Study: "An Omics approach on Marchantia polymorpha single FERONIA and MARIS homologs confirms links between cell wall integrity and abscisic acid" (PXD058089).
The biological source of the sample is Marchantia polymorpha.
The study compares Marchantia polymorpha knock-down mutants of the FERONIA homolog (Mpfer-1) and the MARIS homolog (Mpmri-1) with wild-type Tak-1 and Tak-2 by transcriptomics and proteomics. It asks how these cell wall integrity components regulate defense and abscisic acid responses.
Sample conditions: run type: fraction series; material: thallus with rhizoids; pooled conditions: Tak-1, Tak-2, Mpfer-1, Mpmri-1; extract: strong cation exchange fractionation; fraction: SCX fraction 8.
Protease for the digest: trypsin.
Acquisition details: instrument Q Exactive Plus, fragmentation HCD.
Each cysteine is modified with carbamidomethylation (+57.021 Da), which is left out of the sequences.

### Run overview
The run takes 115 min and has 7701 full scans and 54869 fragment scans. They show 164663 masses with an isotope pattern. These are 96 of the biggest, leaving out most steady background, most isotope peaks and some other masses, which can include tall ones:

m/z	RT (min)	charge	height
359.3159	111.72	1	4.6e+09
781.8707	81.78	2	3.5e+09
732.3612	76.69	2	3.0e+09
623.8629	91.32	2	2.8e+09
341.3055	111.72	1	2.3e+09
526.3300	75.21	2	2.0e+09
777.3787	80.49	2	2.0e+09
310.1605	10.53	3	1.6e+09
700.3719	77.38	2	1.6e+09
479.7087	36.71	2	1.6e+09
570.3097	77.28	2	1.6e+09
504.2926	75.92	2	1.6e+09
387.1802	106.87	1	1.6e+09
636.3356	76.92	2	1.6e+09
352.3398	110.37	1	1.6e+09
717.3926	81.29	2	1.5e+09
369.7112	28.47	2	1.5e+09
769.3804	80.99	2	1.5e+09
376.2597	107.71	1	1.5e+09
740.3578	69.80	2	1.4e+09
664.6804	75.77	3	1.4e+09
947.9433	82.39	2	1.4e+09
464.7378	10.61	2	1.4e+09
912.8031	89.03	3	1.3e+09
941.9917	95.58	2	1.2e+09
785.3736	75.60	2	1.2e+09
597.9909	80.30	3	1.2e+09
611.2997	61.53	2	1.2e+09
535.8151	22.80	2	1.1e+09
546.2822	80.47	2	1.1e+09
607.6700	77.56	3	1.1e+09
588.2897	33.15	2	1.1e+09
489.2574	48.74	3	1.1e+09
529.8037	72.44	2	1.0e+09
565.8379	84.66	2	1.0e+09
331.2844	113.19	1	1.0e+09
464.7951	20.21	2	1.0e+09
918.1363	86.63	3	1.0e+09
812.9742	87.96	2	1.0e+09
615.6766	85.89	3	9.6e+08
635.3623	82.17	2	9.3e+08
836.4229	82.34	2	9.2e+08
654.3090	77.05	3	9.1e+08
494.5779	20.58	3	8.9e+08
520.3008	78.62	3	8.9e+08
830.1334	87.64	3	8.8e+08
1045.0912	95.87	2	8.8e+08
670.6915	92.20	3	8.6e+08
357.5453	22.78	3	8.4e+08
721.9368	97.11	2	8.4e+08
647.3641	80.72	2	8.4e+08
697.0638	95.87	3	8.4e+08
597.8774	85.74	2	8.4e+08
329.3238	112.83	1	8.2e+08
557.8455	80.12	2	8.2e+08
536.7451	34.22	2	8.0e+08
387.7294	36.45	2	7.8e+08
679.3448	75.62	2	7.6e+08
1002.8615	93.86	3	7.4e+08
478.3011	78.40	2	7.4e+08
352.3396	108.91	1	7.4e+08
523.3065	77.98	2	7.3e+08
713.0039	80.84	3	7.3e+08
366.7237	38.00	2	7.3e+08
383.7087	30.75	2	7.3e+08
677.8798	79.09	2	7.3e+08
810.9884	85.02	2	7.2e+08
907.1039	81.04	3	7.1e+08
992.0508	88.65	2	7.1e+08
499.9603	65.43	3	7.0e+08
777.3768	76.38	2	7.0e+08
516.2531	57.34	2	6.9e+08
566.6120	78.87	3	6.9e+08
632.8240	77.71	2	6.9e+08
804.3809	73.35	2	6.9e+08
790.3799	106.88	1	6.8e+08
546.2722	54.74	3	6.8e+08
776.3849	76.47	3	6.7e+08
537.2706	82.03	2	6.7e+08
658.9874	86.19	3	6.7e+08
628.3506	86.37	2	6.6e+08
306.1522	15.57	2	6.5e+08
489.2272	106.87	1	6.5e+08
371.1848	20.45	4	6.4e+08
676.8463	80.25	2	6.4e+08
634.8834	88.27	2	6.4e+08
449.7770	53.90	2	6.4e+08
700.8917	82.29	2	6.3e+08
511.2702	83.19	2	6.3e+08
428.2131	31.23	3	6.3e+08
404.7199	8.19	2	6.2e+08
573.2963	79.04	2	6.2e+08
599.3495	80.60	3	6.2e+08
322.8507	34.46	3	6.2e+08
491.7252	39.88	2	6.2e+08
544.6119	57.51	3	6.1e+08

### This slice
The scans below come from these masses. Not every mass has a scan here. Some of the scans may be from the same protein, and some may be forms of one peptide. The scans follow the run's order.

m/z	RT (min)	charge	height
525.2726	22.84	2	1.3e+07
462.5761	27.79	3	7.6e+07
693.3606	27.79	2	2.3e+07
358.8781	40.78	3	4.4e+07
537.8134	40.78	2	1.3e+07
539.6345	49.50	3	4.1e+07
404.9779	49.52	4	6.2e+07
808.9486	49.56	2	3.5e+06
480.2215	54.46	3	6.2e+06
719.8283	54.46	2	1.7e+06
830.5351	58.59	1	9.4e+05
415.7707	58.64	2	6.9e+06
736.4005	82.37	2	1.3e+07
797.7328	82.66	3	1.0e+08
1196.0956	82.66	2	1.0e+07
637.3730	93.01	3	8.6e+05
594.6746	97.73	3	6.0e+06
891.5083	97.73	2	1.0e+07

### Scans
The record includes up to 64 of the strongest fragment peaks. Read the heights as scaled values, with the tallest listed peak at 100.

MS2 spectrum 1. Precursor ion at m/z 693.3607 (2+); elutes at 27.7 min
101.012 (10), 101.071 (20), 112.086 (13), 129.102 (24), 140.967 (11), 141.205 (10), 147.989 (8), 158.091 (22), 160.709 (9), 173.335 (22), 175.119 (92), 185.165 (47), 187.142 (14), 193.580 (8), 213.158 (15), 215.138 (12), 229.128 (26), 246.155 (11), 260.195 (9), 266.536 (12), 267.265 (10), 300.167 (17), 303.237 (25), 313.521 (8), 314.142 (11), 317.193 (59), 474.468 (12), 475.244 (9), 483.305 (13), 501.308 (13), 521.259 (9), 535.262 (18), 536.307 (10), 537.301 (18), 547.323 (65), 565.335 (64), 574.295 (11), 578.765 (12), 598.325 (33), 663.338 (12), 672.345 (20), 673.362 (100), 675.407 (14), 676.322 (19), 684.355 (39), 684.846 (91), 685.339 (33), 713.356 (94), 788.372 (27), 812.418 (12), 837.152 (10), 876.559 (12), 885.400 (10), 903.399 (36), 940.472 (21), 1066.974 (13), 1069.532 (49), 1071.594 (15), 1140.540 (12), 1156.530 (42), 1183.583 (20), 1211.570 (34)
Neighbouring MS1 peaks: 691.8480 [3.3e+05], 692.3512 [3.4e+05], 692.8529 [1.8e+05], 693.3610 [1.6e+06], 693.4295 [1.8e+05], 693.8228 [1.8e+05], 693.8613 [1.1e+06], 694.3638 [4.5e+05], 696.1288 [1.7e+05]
Putative peptide: IVNRDDVQEAAR, probability 0.99
Protein: Glucose-1-phosphate adenylyltransferase (AXG93_4368s1940, A0A176VY49)
Peaks accounted for:
| m/z | ion |
|---|---|
| 101.071 | imm. Q |
| 112.086 | imm. R-NH3 |
| 158.091 | y1-NH3 |
| 175.119 | y1 |
| 185.165 | a2 |
| 213.158 | b2 |
| 229.128 | y2-NH3 |
| 246.155 | y2 |
| 300.167 | y3-NH3 |
| 317.193 | y3 |
| 483.305 | b4 |
| 521.259 | y9-H2O^2+ |
| 535.262 | b9^2+ |
| 574.295 | y5 |
| 578.765 | y10-NH3^2+ |
| 598.325 | b5 |
| 673.362 | y6 |
| 684.355 | p-H2O^2+ |
| 684.846 | p-NH3^2+ |
| 713.356 | b6 |
| 812.418 | b7 |
| 885.400 | y8-H2O |
| 903.399 | y8 |
| 940.472 | b8 |
| 1069.532 | b9 |
| 1156.530 | y10-NH3 |

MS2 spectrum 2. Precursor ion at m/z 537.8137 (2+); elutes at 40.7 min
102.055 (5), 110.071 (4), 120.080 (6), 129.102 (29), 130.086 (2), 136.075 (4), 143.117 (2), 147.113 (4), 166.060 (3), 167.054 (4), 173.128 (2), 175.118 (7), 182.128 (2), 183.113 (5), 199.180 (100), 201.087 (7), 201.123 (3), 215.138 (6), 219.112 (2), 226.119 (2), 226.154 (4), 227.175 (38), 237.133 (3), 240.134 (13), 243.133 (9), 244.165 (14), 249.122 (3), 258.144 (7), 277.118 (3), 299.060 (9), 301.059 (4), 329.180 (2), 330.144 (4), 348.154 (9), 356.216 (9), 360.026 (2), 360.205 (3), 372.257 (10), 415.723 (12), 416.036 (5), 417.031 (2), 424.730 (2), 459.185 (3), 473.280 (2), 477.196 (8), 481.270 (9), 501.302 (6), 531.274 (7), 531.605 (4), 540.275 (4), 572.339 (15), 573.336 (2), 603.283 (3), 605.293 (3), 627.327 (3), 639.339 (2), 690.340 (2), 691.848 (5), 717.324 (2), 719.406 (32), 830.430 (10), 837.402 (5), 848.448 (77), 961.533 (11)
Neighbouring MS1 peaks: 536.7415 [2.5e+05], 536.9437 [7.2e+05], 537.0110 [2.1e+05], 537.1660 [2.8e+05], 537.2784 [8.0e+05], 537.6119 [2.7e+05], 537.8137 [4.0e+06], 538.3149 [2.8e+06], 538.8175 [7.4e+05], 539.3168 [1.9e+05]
Putative peptide: IIEFAEKPK, probability 0.99
Protein: Glucose-1-phosphate adenylyltransferase (AXG93_4368s1940, A0A176VY49)
Peaks accounted for:
| m/z | ion |
|---|---|
| 102.055 | imm. E |
| 120.080 | imm. F |
| 129.102 | y1-H2O |
| 130.086 | y1-NH3 |
| 147.113 | y1 |
| 199.180 | a2 |
| 201.087 | internal AE |
| 215.138 | internal IE-CO |
| 219.112 | internal FA |
| 226.154 | y2-H2O |
| 227.175 | b2 |
| 240.134 | internal EK-H2O |
| 243.133 | internal IE |
| 244.165 | y2 |
| 249.122 | internal EF-CO |
| 258.144 | internal EK |
| 277.118 | internal EF |
| 329.180 | internal AEK |
| 330.144 | internal EFA-H2O |
| 348.154 | internal EFA |
| 356.216 | b3 |
| 360.205 | y6^2+ |
| 372.257 | y3 |
| 415.723 | y7-H2O^2+ |
| 424.730 | y7^2+ |
| 477.196 | internal EFAE |
| 481.270 | y8^2+ |
| 501.302 | y4 |
| 572.339 | y5 |
| 719.406 | y6 |
| 830.430 | y7-H2O |
| 848.448 | y7 |
| 961.533 | y8 |

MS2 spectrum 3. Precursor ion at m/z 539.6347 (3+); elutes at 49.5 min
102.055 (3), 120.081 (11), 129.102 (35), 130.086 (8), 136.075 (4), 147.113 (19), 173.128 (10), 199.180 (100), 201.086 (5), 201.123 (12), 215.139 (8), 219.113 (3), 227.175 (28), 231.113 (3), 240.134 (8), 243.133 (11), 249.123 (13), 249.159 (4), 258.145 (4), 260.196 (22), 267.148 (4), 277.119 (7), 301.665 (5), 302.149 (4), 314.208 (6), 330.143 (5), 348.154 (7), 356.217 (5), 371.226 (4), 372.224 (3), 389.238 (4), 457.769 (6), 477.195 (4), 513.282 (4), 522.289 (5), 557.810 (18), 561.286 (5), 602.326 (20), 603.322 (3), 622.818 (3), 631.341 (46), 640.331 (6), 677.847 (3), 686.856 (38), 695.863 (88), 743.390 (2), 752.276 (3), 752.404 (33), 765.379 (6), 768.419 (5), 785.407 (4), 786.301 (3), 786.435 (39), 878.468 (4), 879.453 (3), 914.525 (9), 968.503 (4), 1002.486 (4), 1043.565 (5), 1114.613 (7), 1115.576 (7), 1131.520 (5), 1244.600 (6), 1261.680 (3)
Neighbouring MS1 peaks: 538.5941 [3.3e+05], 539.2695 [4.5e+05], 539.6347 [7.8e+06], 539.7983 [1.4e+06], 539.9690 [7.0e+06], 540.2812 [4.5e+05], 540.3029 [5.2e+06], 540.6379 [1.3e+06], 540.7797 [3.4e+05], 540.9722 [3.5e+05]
Relative to scan 2, the neutral mass is about 542.27 Da heavier. The peaks in common include that scan's b2, b3 and y1. Shifted by that mass: that scan's y2 to 786.435 (y7 here), y3 to 914.525 (y8 here), y4 to 1043.565 (y9 here), y5 to 1114.613 (y10 here), y6 to 1261.680 (y11 here).
Putative peptide: IIEFAEKPKGDELK, probability 0.99
Protein: Glucose-1-phosphate adenylyltransferase (AXG93_4368s1940, A0A176VY49)
Peaks accounted for:
| m/z | ion |
|---|---|
| 102.055 | imm. E |
| 120.081 | imm. F |
| 129.102 | y1-H2O |
| 130.086 | y1-NH3 |
| 147.113 | y1 |
| 199.180 | a2 |
| 201.086 | internal AE |
| 215.139 | internal IE-CO |
| 219.113 | internal FA |
| 227.175 | b2 |
| 240.134 | internal EK-H2O |
| 243.133 | internal IE |
| 249.123 | internal EF-CO |
| 258.145 | internal EK |
| 260.196 | y2 |
| 277.119 | internal EF |
| 330.143 | internal EFA-H2O |
| 348.154 | internal EFA |
| 356.217 | b3 |
| 371.226 | y3-H2O |
| 389.238 | y3 |
| 457.769 | y8^2+ |
| 477.195 | internal EFAE |
| 513.282 | y9-H2O^2+ |
| 522.289 | y9^2+ |
| 557.810 | y10^2+ |
| 561.286 | y5 |
| 631.341 | y11^2+ |
| 640.331 | internal PKGDEL |
| 686.856 | y12-H2O^2+ |
| 695.863 | y12^2+ |
| 752.404 | y13^2+ |
| 768.419 | y7-H2O |
| 786.435 | y7 |
| 914.525 | y8 |
| 1043.565 | y9 |
| 1114.613 | y10 |
| 1261.680 | y11 |

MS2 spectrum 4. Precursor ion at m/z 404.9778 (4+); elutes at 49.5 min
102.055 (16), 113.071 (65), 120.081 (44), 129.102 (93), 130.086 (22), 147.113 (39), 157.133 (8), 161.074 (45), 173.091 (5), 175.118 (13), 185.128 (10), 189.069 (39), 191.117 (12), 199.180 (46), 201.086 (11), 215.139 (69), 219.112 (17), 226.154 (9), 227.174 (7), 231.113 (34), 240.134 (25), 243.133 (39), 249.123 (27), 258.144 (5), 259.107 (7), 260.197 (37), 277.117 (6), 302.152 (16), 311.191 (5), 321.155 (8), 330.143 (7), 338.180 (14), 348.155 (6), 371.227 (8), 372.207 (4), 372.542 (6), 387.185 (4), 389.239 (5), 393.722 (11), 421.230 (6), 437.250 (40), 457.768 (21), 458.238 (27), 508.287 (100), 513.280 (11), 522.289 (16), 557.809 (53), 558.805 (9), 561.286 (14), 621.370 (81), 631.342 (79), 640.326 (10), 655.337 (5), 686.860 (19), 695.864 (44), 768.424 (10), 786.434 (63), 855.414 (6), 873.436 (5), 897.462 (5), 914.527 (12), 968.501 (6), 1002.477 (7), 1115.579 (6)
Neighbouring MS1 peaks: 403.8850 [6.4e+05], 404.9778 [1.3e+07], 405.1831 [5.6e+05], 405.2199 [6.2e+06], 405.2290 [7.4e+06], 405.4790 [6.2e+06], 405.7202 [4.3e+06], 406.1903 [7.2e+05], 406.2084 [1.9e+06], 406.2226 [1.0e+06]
The same neutral mass as scan 3, in a different charge state and at about the same time. Shared peaks include that scan's y5, y7, y8, y8^2+, y9^2+, y10^2+, y11^2+ and y12^2+.
Putative peptide: IIEFAEKPKGDELK, probability 0.99
Protein: Glucose-1-phosphate adenylyltransferase (AXG93_4368s1940, A0A176VY49)
Peaks accounted for:
| m/z | ion |
|---|---|
| 102.055 | imm. E |
| 120.081 | imm. F |
| 129.102 | y1-H2O |
| 130.086 | y1-NH3 |
| 147.113 | y1 |
| 199.180 | a2 |
| 227.174 | b2 |
| 260.197 | y2 |
| 330.143 | internal EFA-H2O |
| 348.155 | internal EFA |
| 371.227 | y3-H2O |
| 372.207 | y10^3+ |
| 389.239 | y3 |
| 393.722 | y7^2+ |
| 421.230 | y11^3+ |
| 457.768 | y8^2+ |
| 513.280 | y9-H2O^2+ |
| 522.289 | y9^2+ |
| 557.809 | y10^2+ |
| 561.286 | y5 |
| 631.342 | y11^2+ |
| 640.326 | internal PKGDEL |
| 686.860 | y12-H2O^2+ |
| 695.864 | y12^2+ |
| 768.424 | y7-H2O |
| 786.434 | y7 |
| 914.527 | y8 |
Likely interfering peptide: GMLAVYR, charge 2, m/z 405.22; its peaks: y1 175.118, b2 189.069, b3 302.152, y2 338.180, y3 437.250, y4 508.287, y5 621.370

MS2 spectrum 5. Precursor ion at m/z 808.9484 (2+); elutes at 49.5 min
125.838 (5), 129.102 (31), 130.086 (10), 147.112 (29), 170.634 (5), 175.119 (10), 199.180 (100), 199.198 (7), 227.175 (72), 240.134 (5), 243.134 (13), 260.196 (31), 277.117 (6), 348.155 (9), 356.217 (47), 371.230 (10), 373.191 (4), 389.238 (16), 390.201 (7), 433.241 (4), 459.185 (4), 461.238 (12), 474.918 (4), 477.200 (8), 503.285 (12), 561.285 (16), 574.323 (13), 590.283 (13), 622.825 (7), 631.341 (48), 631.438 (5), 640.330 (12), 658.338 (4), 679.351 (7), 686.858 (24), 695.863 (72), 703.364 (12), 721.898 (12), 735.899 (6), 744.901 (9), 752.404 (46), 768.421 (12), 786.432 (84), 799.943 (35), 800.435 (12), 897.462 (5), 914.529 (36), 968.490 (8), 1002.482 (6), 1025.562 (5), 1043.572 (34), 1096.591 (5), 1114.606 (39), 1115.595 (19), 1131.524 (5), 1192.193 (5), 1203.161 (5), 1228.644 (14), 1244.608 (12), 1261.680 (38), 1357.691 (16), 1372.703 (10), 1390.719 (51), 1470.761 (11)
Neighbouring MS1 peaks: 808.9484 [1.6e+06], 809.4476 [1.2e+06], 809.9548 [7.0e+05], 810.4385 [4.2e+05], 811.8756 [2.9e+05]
The same neutral mass as scan 3, in a different charge state and at about the same time. Recurring here: scan 3's y7, y8, y9, y10, y11, y11^2+, y12^2+ and y13^2+.
Putative peptide: IIEFAEKPKGDELK, probability 0.99
Protein: Glucose-1-phosphate adenylyltransferase (AXG93_4368s1940, A0A176VY49)
Peaks accounted for:
| m/z | ion |
|---|---|
| 129.102 | y1-H2O |
| 130.086 | y1-NH3 |
| 147.112 | y1 |
| 199.180 | a2 |
| 227.175 | b2 |
| 243.134 | internal IE |
| 260.196 | y2 |
| 277.117 | internal EF |
| 348.155 | internal EFA |
| 356.217 | b3 |
| 371.230 | y3-H2O |
| 389.238 | y3 |
| 390.201 | internal IEF |
| 461.238 | internal IEFA |
| 503.285 | b4 |
| 561.285 | y5 |
| 574.323 | b5 |
| 622.825 | y11-NH3^2+ |
| 631.341 | y11^2+ |
| 640.330 | internal PKGDEL |
| 679.351 | b12^2+ |
| 686.858 | y12-H2O^2+ |
| 695.863 | y12^2+ |
| 703.364 | b6 |
| 735.899 | b13^2+ |
| 752.404 | y13^2+ |
| 768.421 | y7-H2O |
| 786.432 | y7 |
| 799.943 | p-H2O^2+ |
| 800.435 | p-NH3^2+ |
| 914.529 | y8 |
| 1025.562 | y9-H2O |
| 1043.572 | y9 |
| 1096.591 | b10-NH3 |
| 1114.606 | y10 |
| 1228.644 | b11 |
| 1261.680 | y11 |
| 1357.691 | b12 |
| 1372.703 | y12-H2O |
| 1390.719 | y12 |

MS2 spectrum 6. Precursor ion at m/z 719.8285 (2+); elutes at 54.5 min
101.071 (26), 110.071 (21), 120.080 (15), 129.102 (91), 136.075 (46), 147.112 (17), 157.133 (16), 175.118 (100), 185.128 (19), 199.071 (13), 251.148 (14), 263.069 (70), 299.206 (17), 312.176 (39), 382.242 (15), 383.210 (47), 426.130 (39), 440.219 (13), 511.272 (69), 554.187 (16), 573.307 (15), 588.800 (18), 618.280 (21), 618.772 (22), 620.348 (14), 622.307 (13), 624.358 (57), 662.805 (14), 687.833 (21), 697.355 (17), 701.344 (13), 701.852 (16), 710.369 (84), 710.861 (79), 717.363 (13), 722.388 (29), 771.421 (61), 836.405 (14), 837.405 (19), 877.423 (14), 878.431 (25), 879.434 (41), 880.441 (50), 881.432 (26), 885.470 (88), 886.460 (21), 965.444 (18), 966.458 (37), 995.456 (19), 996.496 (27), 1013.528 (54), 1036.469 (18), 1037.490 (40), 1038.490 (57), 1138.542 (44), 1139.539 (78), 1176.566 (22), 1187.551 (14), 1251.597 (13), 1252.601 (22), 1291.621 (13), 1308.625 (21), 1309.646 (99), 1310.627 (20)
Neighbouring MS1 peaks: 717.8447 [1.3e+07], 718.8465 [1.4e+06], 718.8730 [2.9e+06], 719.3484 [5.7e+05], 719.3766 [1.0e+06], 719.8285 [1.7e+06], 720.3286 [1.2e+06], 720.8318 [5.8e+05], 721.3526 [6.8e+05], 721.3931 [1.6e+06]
Putative peptide: M[Oxidation]DYQNFIQAHR, probability 0.99
Protein: Glucose-1-phosphate adenylyltransferase (AXG93_4368s1940, A0A176VY49)
Peaks accounted for:
| m/z | ion |
|---|---|
| 101.071 | imm. Q |
| 110.071 | imm. H |
| 120.080 | imm. F |
| 136.075 | imm. Y |
| 175.118 | y1 |
| 199.071 | b2-CH4SO |
| 263.069 | b2 |
| 312.176 | y2 |
| 383.210 | y3 |
| 426.130 | b3 |
| 511.272 | y4 |
| 554.187 | b4 |
| 588.800 | y9^2+ |
| 624.358 | y5 |
| 687.833 | p-CH4SO^2+ |
| 771.421 | y6 |
| 885.470 | y7 |
| 996.496 | y8-NH3 |
| 1013.528 | y8 |
| 1291.621 | y10 |

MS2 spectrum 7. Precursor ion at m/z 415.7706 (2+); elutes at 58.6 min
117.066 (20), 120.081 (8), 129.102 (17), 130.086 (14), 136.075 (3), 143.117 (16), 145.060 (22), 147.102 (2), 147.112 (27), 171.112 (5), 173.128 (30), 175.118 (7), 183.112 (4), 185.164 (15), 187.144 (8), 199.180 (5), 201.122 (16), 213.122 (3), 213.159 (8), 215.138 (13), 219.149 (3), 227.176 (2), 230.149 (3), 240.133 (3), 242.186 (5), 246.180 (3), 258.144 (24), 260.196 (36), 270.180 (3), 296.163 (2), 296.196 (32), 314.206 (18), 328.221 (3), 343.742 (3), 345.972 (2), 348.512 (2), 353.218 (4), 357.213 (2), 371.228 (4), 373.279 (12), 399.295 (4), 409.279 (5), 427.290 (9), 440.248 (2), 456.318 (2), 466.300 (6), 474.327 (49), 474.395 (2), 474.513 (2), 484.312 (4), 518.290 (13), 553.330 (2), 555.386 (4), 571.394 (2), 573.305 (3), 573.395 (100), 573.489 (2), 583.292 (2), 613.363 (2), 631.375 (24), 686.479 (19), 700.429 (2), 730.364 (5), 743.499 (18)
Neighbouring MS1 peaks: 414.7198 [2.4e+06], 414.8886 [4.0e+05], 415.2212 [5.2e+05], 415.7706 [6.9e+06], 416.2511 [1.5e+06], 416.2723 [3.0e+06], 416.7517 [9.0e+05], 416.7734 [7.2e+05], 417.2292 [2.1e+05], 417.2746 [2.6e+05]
Putative peptide: SGIVTIIK, probability 0.99
Protein: Glucose-1-phosphate adenylyltransferase (AXG93_4368s1940, A0A176VY49)
Peaks accounted for:
| m/z | ion |
|---|---|
| 117.066 | a2 |
| 129.102 | y1-H2O |
| 130.086 | y1-NH3 |
| 143.117 | internal GI-CO |
| 145.060 | b2 |
| 147.112 | y1 |
| 171.112 | internal GI |
| 173.128 | internal VT-CO |
| 183.112 | internal VT-H2O |
| 185.164 | internal IV-CO |
| 187.144 | internal TI-CO |
| 199.180 | internal II-CO |
| 201.122 | internal VT |
| 213.159 | internal IV |
| 215.138 | internal TI |
| 227.176 | internal II |
| 230.149 | a3 |
| 240.133 | b3-H2O |
| 242.186 | y2-H2O |
| 258.144 | b3 |
| 260.196 | y2 |
| 270.180 | internal GIV |
| 296.196 | internal IVT-H2O |
| 314.206 | internal IVT |
| 328.221 | internal TII |
| 343.742 | y6^2+ |
| 357.213 | b4 |
| 371.228 | internal GIVT |
| 373.279 | y3 |
| 427.290 | internal IVTI |
| 440.248 | b5-H2O |
| 456.318 | y4-H2O |
| 474.327 | y4 |
| 553.330 | b6-H2O |
| 555.386 | y5-H2O |
| 573.395 | y5 |
| 686.479 | y6 |
| 743.499 | y7 |

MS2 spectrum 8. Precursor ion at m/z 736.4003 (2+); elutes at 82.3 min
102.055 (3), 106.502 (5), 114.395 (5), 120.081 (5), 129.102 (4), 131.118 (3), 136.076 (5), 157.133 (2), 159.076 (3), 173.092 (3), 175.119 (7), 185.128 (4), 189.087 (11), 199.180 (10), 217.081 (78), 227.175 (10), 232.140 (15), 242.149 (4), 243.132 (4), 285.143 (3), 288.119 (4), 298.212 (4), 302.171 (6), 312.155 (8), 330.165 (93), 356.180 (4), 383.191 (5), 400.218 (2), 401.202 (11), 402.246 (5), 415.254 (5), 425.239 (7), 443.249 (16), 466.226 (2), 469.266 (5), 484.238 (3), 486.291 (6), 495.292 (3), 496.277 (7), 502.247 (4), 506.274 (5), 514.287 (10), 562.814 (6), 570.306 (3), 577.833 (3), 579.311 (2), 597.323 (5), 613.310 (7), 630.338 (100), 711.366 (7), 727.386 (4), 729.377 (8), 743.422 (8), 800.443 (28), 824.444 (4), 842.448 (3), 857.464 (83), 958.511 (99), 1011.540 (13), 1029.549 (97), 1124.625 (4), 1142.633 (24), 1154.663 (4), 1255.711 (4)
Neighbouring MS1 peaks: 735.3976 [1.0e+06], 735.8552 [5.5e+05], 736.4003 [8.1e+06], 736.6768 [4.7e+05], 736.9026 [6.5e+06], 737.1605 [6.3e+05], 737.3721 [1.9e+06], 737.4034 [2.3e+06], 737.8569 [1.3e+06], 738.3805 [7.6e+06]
Putative peptide: SELLATGGIPMGIGR, probability 0.99
Protein: Glucose-1-phosphate adenylyltransferase (AXG93_4368s1940, A0A176VY49)
Peaks accounted for:
| m/z | ion |
|---|---|
| 102.055 | imm. E |
| 157.133 | internal LA-CO |
| 159.076 | internal TG |
| 173.092 | internal AT |
| 175.119 | y1 |
| 185.128 | internal LA |
| 189.087 | a2 |
| 199.180 | internal LL-CO |
| 217.081 | b2 |
| 227.175 | internal LL |
| 232.140 | y2 |
| 243.132 | internal EL |
| 298.212 | internal LLA |
| 302.171 | a3 |
| 312.155 | b3-H2O |
| 330.165 | b3 |
| 402.246 | y4 |
| 415.254 | a4 |
| 425.239 | b4-H2O |
| 443.249 | b4 |
| 486.291 | a5 |
| 496.277 | b5-H2O |
| 506.274 | y11-H2O^2+ |
| 514.287 | b5 |
| 562.814 | y12-H2O^2+ |
| 597.323 | b6-H2O |
| 613.310 | y6-NH3 |
| 630.338 | y6 |
| 711.366 | b8-H2O |
| 729.377 | b8 |
| 743.422 | y7 |
| 800.443 | y8 |
| 824.444 | b9-H2O |
| 857.464 | y9 |
| 958.511 | y10 |
| 1011.540 | y11-H2O |
| 1029.549 | y11 |
| 1124.625 | y12-H2O |
| 1142.633 | y12 |
| 1255.711 | y13 |

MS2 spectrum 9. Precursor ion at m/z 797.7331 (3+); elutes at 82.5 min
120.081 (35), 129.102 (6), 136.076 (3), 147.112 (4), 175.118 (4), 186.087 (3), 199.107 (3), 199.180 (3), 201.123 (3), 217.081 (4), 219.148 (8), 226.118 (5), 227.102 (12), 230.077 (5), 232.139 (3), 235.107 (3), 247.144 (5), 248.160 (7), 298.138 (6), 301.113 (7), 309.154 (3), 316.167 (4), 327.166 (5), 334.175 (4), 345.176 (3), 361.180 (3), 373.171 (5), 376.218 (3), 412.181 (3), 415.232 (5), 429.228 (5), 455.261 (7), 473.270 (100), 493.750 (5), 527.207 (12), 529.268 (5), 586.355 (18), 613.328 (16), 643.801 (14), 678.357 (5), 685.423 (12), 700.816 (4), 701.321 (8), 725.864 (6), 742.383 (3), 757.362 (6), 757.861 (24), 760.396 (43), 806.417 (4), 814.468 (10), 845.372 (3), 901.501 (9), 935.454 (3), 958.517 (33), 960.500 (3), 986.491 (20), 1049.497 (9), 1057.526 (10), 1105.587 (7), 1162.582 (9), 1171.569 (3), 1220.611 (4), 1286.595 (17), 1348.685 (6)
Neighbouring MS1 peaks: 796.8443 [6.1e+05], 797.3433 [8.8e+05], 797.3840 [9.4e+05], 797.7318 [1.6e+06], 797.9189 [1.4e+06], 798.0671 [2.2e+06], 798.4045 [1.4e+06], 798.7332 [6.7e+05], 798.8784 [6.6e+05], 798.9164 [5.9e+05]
Putative peptide: LLRDDFPEANDFGSEVIPGATK, probability 0.99
Protein: Glucose-1-phosphate adenylyltransferase (AXG93_4368s1940, A0A176VY49)
Peaks accounted for:
| m/z | ion |
|---|---|
| 120.081 | imm. F |
| 129.102 | y1-H2O |
| 147.112 | y1 |
| 186.087 | internal AN |
| 199.107 | internal PE-CO |
| 199.180 | a2 |
| 217.081 | internal SE |
| 226.118 | internal PGA |
| 227.102 | internal PE |
| 230.077 | internal ND |
| 248.160 | y2 |
| 298.138 | internal PEA |
| 301.113 | internal AND |
| 327.166 | internal PGAT |
| 373.171 | internal GSEV |
| 376.218 | y4 |
| 412.181 | internal PEAN |
| 429.228 | b7^2+ |
| 455.261 | y5-H2O |
| 473.270 | y5 |
| 493.750 | b8^2+ |
| 527.207 | internal PEAND |
| 529.268 | b9^2+ |
| 586.355 | y6 |
| 613.328 | b5 |
| 643.801 | b11^2+ |
| 685.423 | y7 |
| 742.383 | b6-H2O |
| 760.396 | b6 |
| 814.468 | y8 |
| 845.372 | b15-NH3^2+ |
| 901.501 | y9 |
| 958.517 | y10 |
| 986.491 | b8 |
| 1057.526 | b9 |
| 1105.587 | y11 |
| 1171.569 | b10 |
| 1220.611 | y12 |
| 1286.595 | b11 |

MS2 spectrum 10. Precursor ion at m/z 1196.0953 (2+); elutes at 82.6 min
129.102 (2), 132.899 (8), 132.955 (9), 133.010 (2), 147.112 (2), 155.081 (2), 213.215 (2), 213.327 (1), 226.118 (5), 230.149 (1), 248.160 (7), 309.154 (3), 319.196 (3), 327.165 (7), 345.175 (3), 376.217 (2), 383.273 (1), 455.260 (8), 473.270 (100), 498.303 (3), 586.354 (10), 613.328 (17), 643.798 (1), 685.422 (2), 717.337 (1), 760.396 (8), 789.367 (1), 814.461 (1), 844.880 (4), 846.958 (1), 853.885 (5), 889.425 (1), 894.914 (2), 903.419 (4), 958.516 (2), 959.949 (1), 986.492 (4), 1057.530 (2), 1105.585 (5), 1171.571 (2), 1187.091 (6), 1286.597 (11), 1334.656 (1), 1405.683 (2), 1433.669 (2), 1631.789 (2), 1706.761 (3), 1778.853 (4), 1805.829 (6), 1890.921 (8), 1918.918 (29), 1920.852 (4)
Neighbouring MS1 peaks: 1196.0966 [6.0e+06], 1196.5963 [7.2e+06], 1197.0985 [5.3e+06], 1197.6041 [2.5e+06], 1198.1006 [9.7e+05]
The same neutral mass as scan 9, at another charge and at about the same time. Recurring here: scan 9's y2, y4, y5, y6, y7, y8, y10 and y11.
Putative peptide: LLRDDFPEANDFGSEVIPGATK, probability 0.99
Protein: Glucose-1-phosphate adenylyltransferase (AXG93_4368s1940, A0A176VY49)
Peaks accounted for:
| m/z | ion |
|---|---|
| 129.102 | y1-H2O |
| 147.112 | y1 |
| 155.081 | internal PG |
| 226.118 | internal PGA |
| 230.149 | y2-H2O |
| 248.160 | y2 |
| 319.196 | y3 |
| 327.165 | internal PGAT |
| 376.217 | y4 |
| 383.273 | b3 |
| 455.260 | y5-H2O |
| 473.270 | y5 |
| 498.303 | b4 |
| 586.354 | y6 |
| 613.328 | b5 |
| 643.798 | b11^2+ |
| 685.422 | y7 |
| 717.337 | b12^2+ |
| 760.396 | b6 |
| 789.367 | b14^2+ |
| 814.461 | y8 |
| 844.880 | b15-H2O^2+ |
| 853.885 | b15^2+ |
| 903.419 | b16^2+ |
| 958.516 | y10 |
| 986.492 | b8 |
| 1057.530 | b9 |
| 1105.585 | y11 |
| 1171.571 | b10 |
| 1187.091 | p-H2O^2+ |
| 1286.597 | b11 |
| 1334.656 | y13 |
| 1405.683 | y14 |
| 1433.669 | b12 |
| 1631.789 | y16 |
| 1706.761 | b15 |
| 1778.853 | y17 |
| 1805.829 | b16 |
| 1890.921 | a17 |
| 1918.918 | b17 |

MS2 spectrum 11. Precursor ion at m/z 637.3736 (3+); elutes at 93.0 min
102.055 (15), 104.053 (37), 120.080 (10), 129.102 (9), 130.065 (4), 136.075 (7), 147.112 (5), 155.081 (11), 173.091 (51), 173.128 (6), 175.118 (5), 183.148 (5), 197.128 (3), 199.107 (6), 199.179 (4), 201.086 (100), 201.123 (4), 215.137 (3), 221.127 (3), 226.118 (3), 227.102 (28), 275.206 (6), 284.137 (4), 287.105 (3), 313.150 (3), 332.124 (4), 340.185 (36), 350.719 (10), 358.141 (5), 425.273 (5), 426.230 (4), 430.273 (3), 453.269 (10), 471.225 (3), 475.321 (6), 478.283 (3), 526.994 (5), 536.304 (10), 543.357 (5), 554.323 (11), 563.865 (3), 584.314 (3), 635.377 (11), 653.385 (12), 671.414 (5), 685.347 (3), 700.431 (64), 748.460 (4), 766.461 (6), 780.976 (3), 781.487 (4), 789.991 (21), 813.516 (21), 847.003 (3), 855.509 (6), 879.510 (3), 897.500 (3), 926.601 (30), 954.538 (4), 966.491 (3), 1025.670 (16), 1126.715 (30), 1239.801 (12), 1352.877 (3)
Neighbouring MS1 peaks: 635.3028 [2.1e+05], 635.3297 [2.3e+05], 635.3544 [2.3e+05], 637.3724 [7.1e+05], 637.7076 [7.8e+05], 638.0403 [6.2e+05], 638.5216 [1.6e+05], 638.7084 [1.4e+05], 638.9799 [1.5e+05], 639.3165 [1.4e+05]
Putative peptide: AEMPELLTVILPQSLKK, probability 0.99
Protein: Uncharacterized protein (Mp_5g06930, A0AAF6BFR5)
Peaks accounted for:
| m/z | ion |
|---|---|
| 102.055 | imm. E |
| 104.053 | imm. M |
| 129.102 | y1-H2O |
| 147.112 | y1 |
| 173.091 | a2 |
| 173.128 | internal TV-CO |
| 197.128 | internal LT-H2O |
| 199.107 | internal PE-CO |
| 201.086 | b2 |
| 201.123 | internal TV |
| 215.137 | internal LT |
| 226.118 | internal PQ |
| 227.102 | internal PE |
| 275.206 | y2 |
| 313.150 | internal PQS |
| 332.124 | b3 |
| 340.185 | internal PEL |
| 350.719 | y6^2+ |
| 358.141 | internal EMP |
| 426.230 | internal LPQS |
| 453.269 | internal PELL |
| 471.225 | internal MPEL |
| 475.321 | y4 |
| 526.994 | y14^3+ |
| 554.323 | internal PQSLK |
| 563.865 | y10^2+ |
| 653.385 | internal PELLTV |
| 700.431 | y6 |
| 780.976 | y14-H2O^2+ |
| 781.487 | y14-NH3^2+ |
| 789.991 | y14^2+ |
| 813.516 | y7 |
| 847.003 | y15-NH3^2+ |
| 855.509 | y15^2+ |
| 926.601 | y8 |
| 966.491 | b9-H2O |
| 1025.670 | y9 |
| 1126.715 | y10 |
| 1239.801 | y11 |
| 1352.877 | y12 |

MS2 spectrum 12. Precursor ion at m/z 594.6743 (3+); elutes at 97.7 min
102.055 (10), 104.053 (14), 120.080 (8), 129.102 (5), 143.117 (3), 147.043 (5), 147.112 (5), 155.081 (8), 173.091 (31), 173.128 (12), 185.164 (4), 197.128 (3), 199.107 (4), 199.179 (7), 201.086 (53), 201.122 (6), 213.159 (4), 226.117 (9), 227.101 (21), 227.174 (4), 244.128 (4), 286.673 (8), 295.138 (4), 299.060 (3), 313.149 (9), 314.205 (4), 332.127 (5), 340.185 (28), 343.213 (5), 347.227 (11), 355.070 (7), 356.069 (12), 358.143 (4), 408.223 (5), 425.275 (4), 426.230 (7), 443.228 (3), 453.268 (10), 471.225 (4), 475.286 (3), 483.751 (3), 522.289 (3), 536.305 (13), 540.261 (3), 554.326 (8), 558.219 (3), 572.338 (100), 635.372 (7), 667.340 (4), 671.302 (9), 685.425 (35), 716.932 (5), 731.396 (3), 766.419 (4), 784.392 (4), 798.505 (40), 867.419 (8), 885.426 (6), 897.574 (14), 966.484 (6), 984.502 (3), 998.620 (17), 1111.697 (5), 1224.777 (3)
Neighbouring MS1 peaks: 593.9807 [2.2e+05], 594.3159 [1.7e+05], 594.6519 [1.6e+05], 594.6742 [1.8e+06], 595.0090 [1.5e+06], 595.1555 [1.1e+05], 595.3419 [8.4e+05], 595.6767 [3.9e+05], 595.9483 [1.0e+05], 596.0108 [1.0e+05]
Relative to scan 11, the neutral mass is about 128.10 Da lighter. Recurring here: scan 11's b2, b3 and y1. Moved by the same mass, divided by the ion's charge: scan 11's y4 to 347.227 (y3 here), y6 to 572.338 (y5 here), y6^2+ to 286.673 (y5^2+ here), y7 to 685.425 (y6 here), y8 to 798.505 (y7 here).
Putative peptide: AEMPELLTVILPQSLK, probability 0.99
Protein: Uncharacterized protein (Mp_5g06930, A0AAF6BFR5)
Peaks accounted for:
| m/z | ion |
|---|---|
| 102.055 | imm. E |
| 104.053 | imm. M |
| 129.102 | y1-H2O |
| 147.112 | y1 |
| 173.091 | a2 |
| 173.128 | internal TV-CO |
| 185.164 | internal VI-CO |
| 199.107 | internal PE-CO |
| 199.179 | internal LL-CO |
| 201.086 | b2 |
| 201.122 | internal TV |
| 213.159 | internal VI |
| 226.117 | internal PQ |
| 227.101 | internal PE |
| 227.174 | internal LL |
| 286.673 | y5^2+ |
| 295.138 | internal PQS-H2O |
| 313.149 | internal PQS |
| 314.205 | internal LTV |
| 332.127 | b3 |
| 340.185 | internal PEL |
| 343.213 | y6^2+ |
| 347.227 | y3 |
| 358.143 | internal EMP |
| 426.230 | internal LPQS |
| 453.268 | internal PELL |
| 471.225 | internal MPEL |
| 475.286 | y4 |
| 554.326 | y5-H2O |
| 558.219 | b5 |
| 572.338 | y5 |
| 671.302 | b6 |
| 685.425 | y6 |
| 716.932 | y13-H2O^2+ |
| 784.392 | b7 |
| 798.505 | y7 |
| 867.419 | b8-H2O |
| 885.426 | b8 |
| 897.574 | y8 |
| 966.484 | b9-H2O |
| 984.502 | b9 |
| 998.620 | y9 |
| 1111.697 | y10 |
| 1224.777 | y11 |

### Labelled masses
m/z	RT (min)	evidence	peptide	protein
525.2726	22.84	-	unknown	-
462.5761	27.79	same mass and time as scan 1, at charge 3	IVNRDDVQEAAR	Glucose-1-phosphate adenylyltransferase (A0A176VY49)
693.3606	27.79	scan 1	IVNRDDVQEAAR	Glucose-1-phosphate adenylyltransferase (A0A176VY49)
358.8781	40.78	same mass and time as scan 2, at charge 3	IIEFAEKPK	Glucose-1-phosphate adenylyltransferase (A0A176VY49)
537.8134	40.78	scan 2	IIEFAEKPK	Glucose-1-phosphate adenylyltransferase (A0A176VY49)
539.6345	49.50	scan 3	IIEFAEKPKGDELK	Glucose-1-phosphate adenylyltransferase (A0A176VY49)
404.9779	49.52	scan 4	IIEFAEKPKGDELK	Glucose-1-phosphate adenylyltransferase (A0A176VY49)
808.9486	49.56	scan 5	IIEFAEKPKGDELK	Glucose-1-phosphate adenylyltransferase (A0A176VY49)
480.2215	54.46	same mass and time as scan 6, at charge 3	M[Oxidation]DYQNFIQAHR	Glucose-1-phosphate adenylyltransferase (A0A176VY49)
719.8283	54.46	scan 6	M[Oxidation]DYQNFIQAHR	Glucose-1-phosphate adenylyltransferase (A0A176VY49)
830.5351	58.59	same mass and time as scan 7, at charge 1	SGIVTIIK	Glucose-1-phosphate adenylyltransferase (A0A176VY49)
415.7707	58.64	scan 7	SGIVTIIK	Glucose-1-phosphate adenylyltransferase (A0A176VY49)
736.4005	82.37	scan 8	SELLATGGIPMGIGR	Glucose-1-phosphate adenylyltransferase (A0A176VY49)
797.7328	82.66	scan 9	LLRDDFPEANDFGSEVIPGATK	Glucose-1-phosphate adenylyltransferase (A0A176VY49)
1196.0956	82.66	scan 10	LLRDDFPEANDFGSEVIPGATK	Glucose-1-phosphate adenylyltransferase (A0A176VY49)
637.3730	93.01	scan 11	AEMPELLTVILPQSLKK	Uncharacterized protein (A0AAF6BFR5)
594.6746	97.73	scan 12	AEMPELLTVILPQSLK	Uncharacterized protein (A0AAF6BFR5)
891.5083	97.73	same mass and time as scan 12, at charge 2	AEMPELLTVILPQSLK	Uncharacterized protein (A0AAF6BFR5)

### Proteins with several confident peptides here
- Scans 1, 2, 3, 4, 5, 6, 7, 8, 9 and 10: 7 peptides of Glucose-1-phosphate adenylyltransferase (AXG93_4368s1940, A0A176VY49). These scans cover residues 367-377, 409-422, 460-481, 596-610, 631-642 and 651-658 of its 668 residues.
- Scans 11 and 12: 2 peptides of Uncharacterized protein (Mp_5g06930, A0AAF6BFR5). These scans cover residues 197-213 of its 288 residues.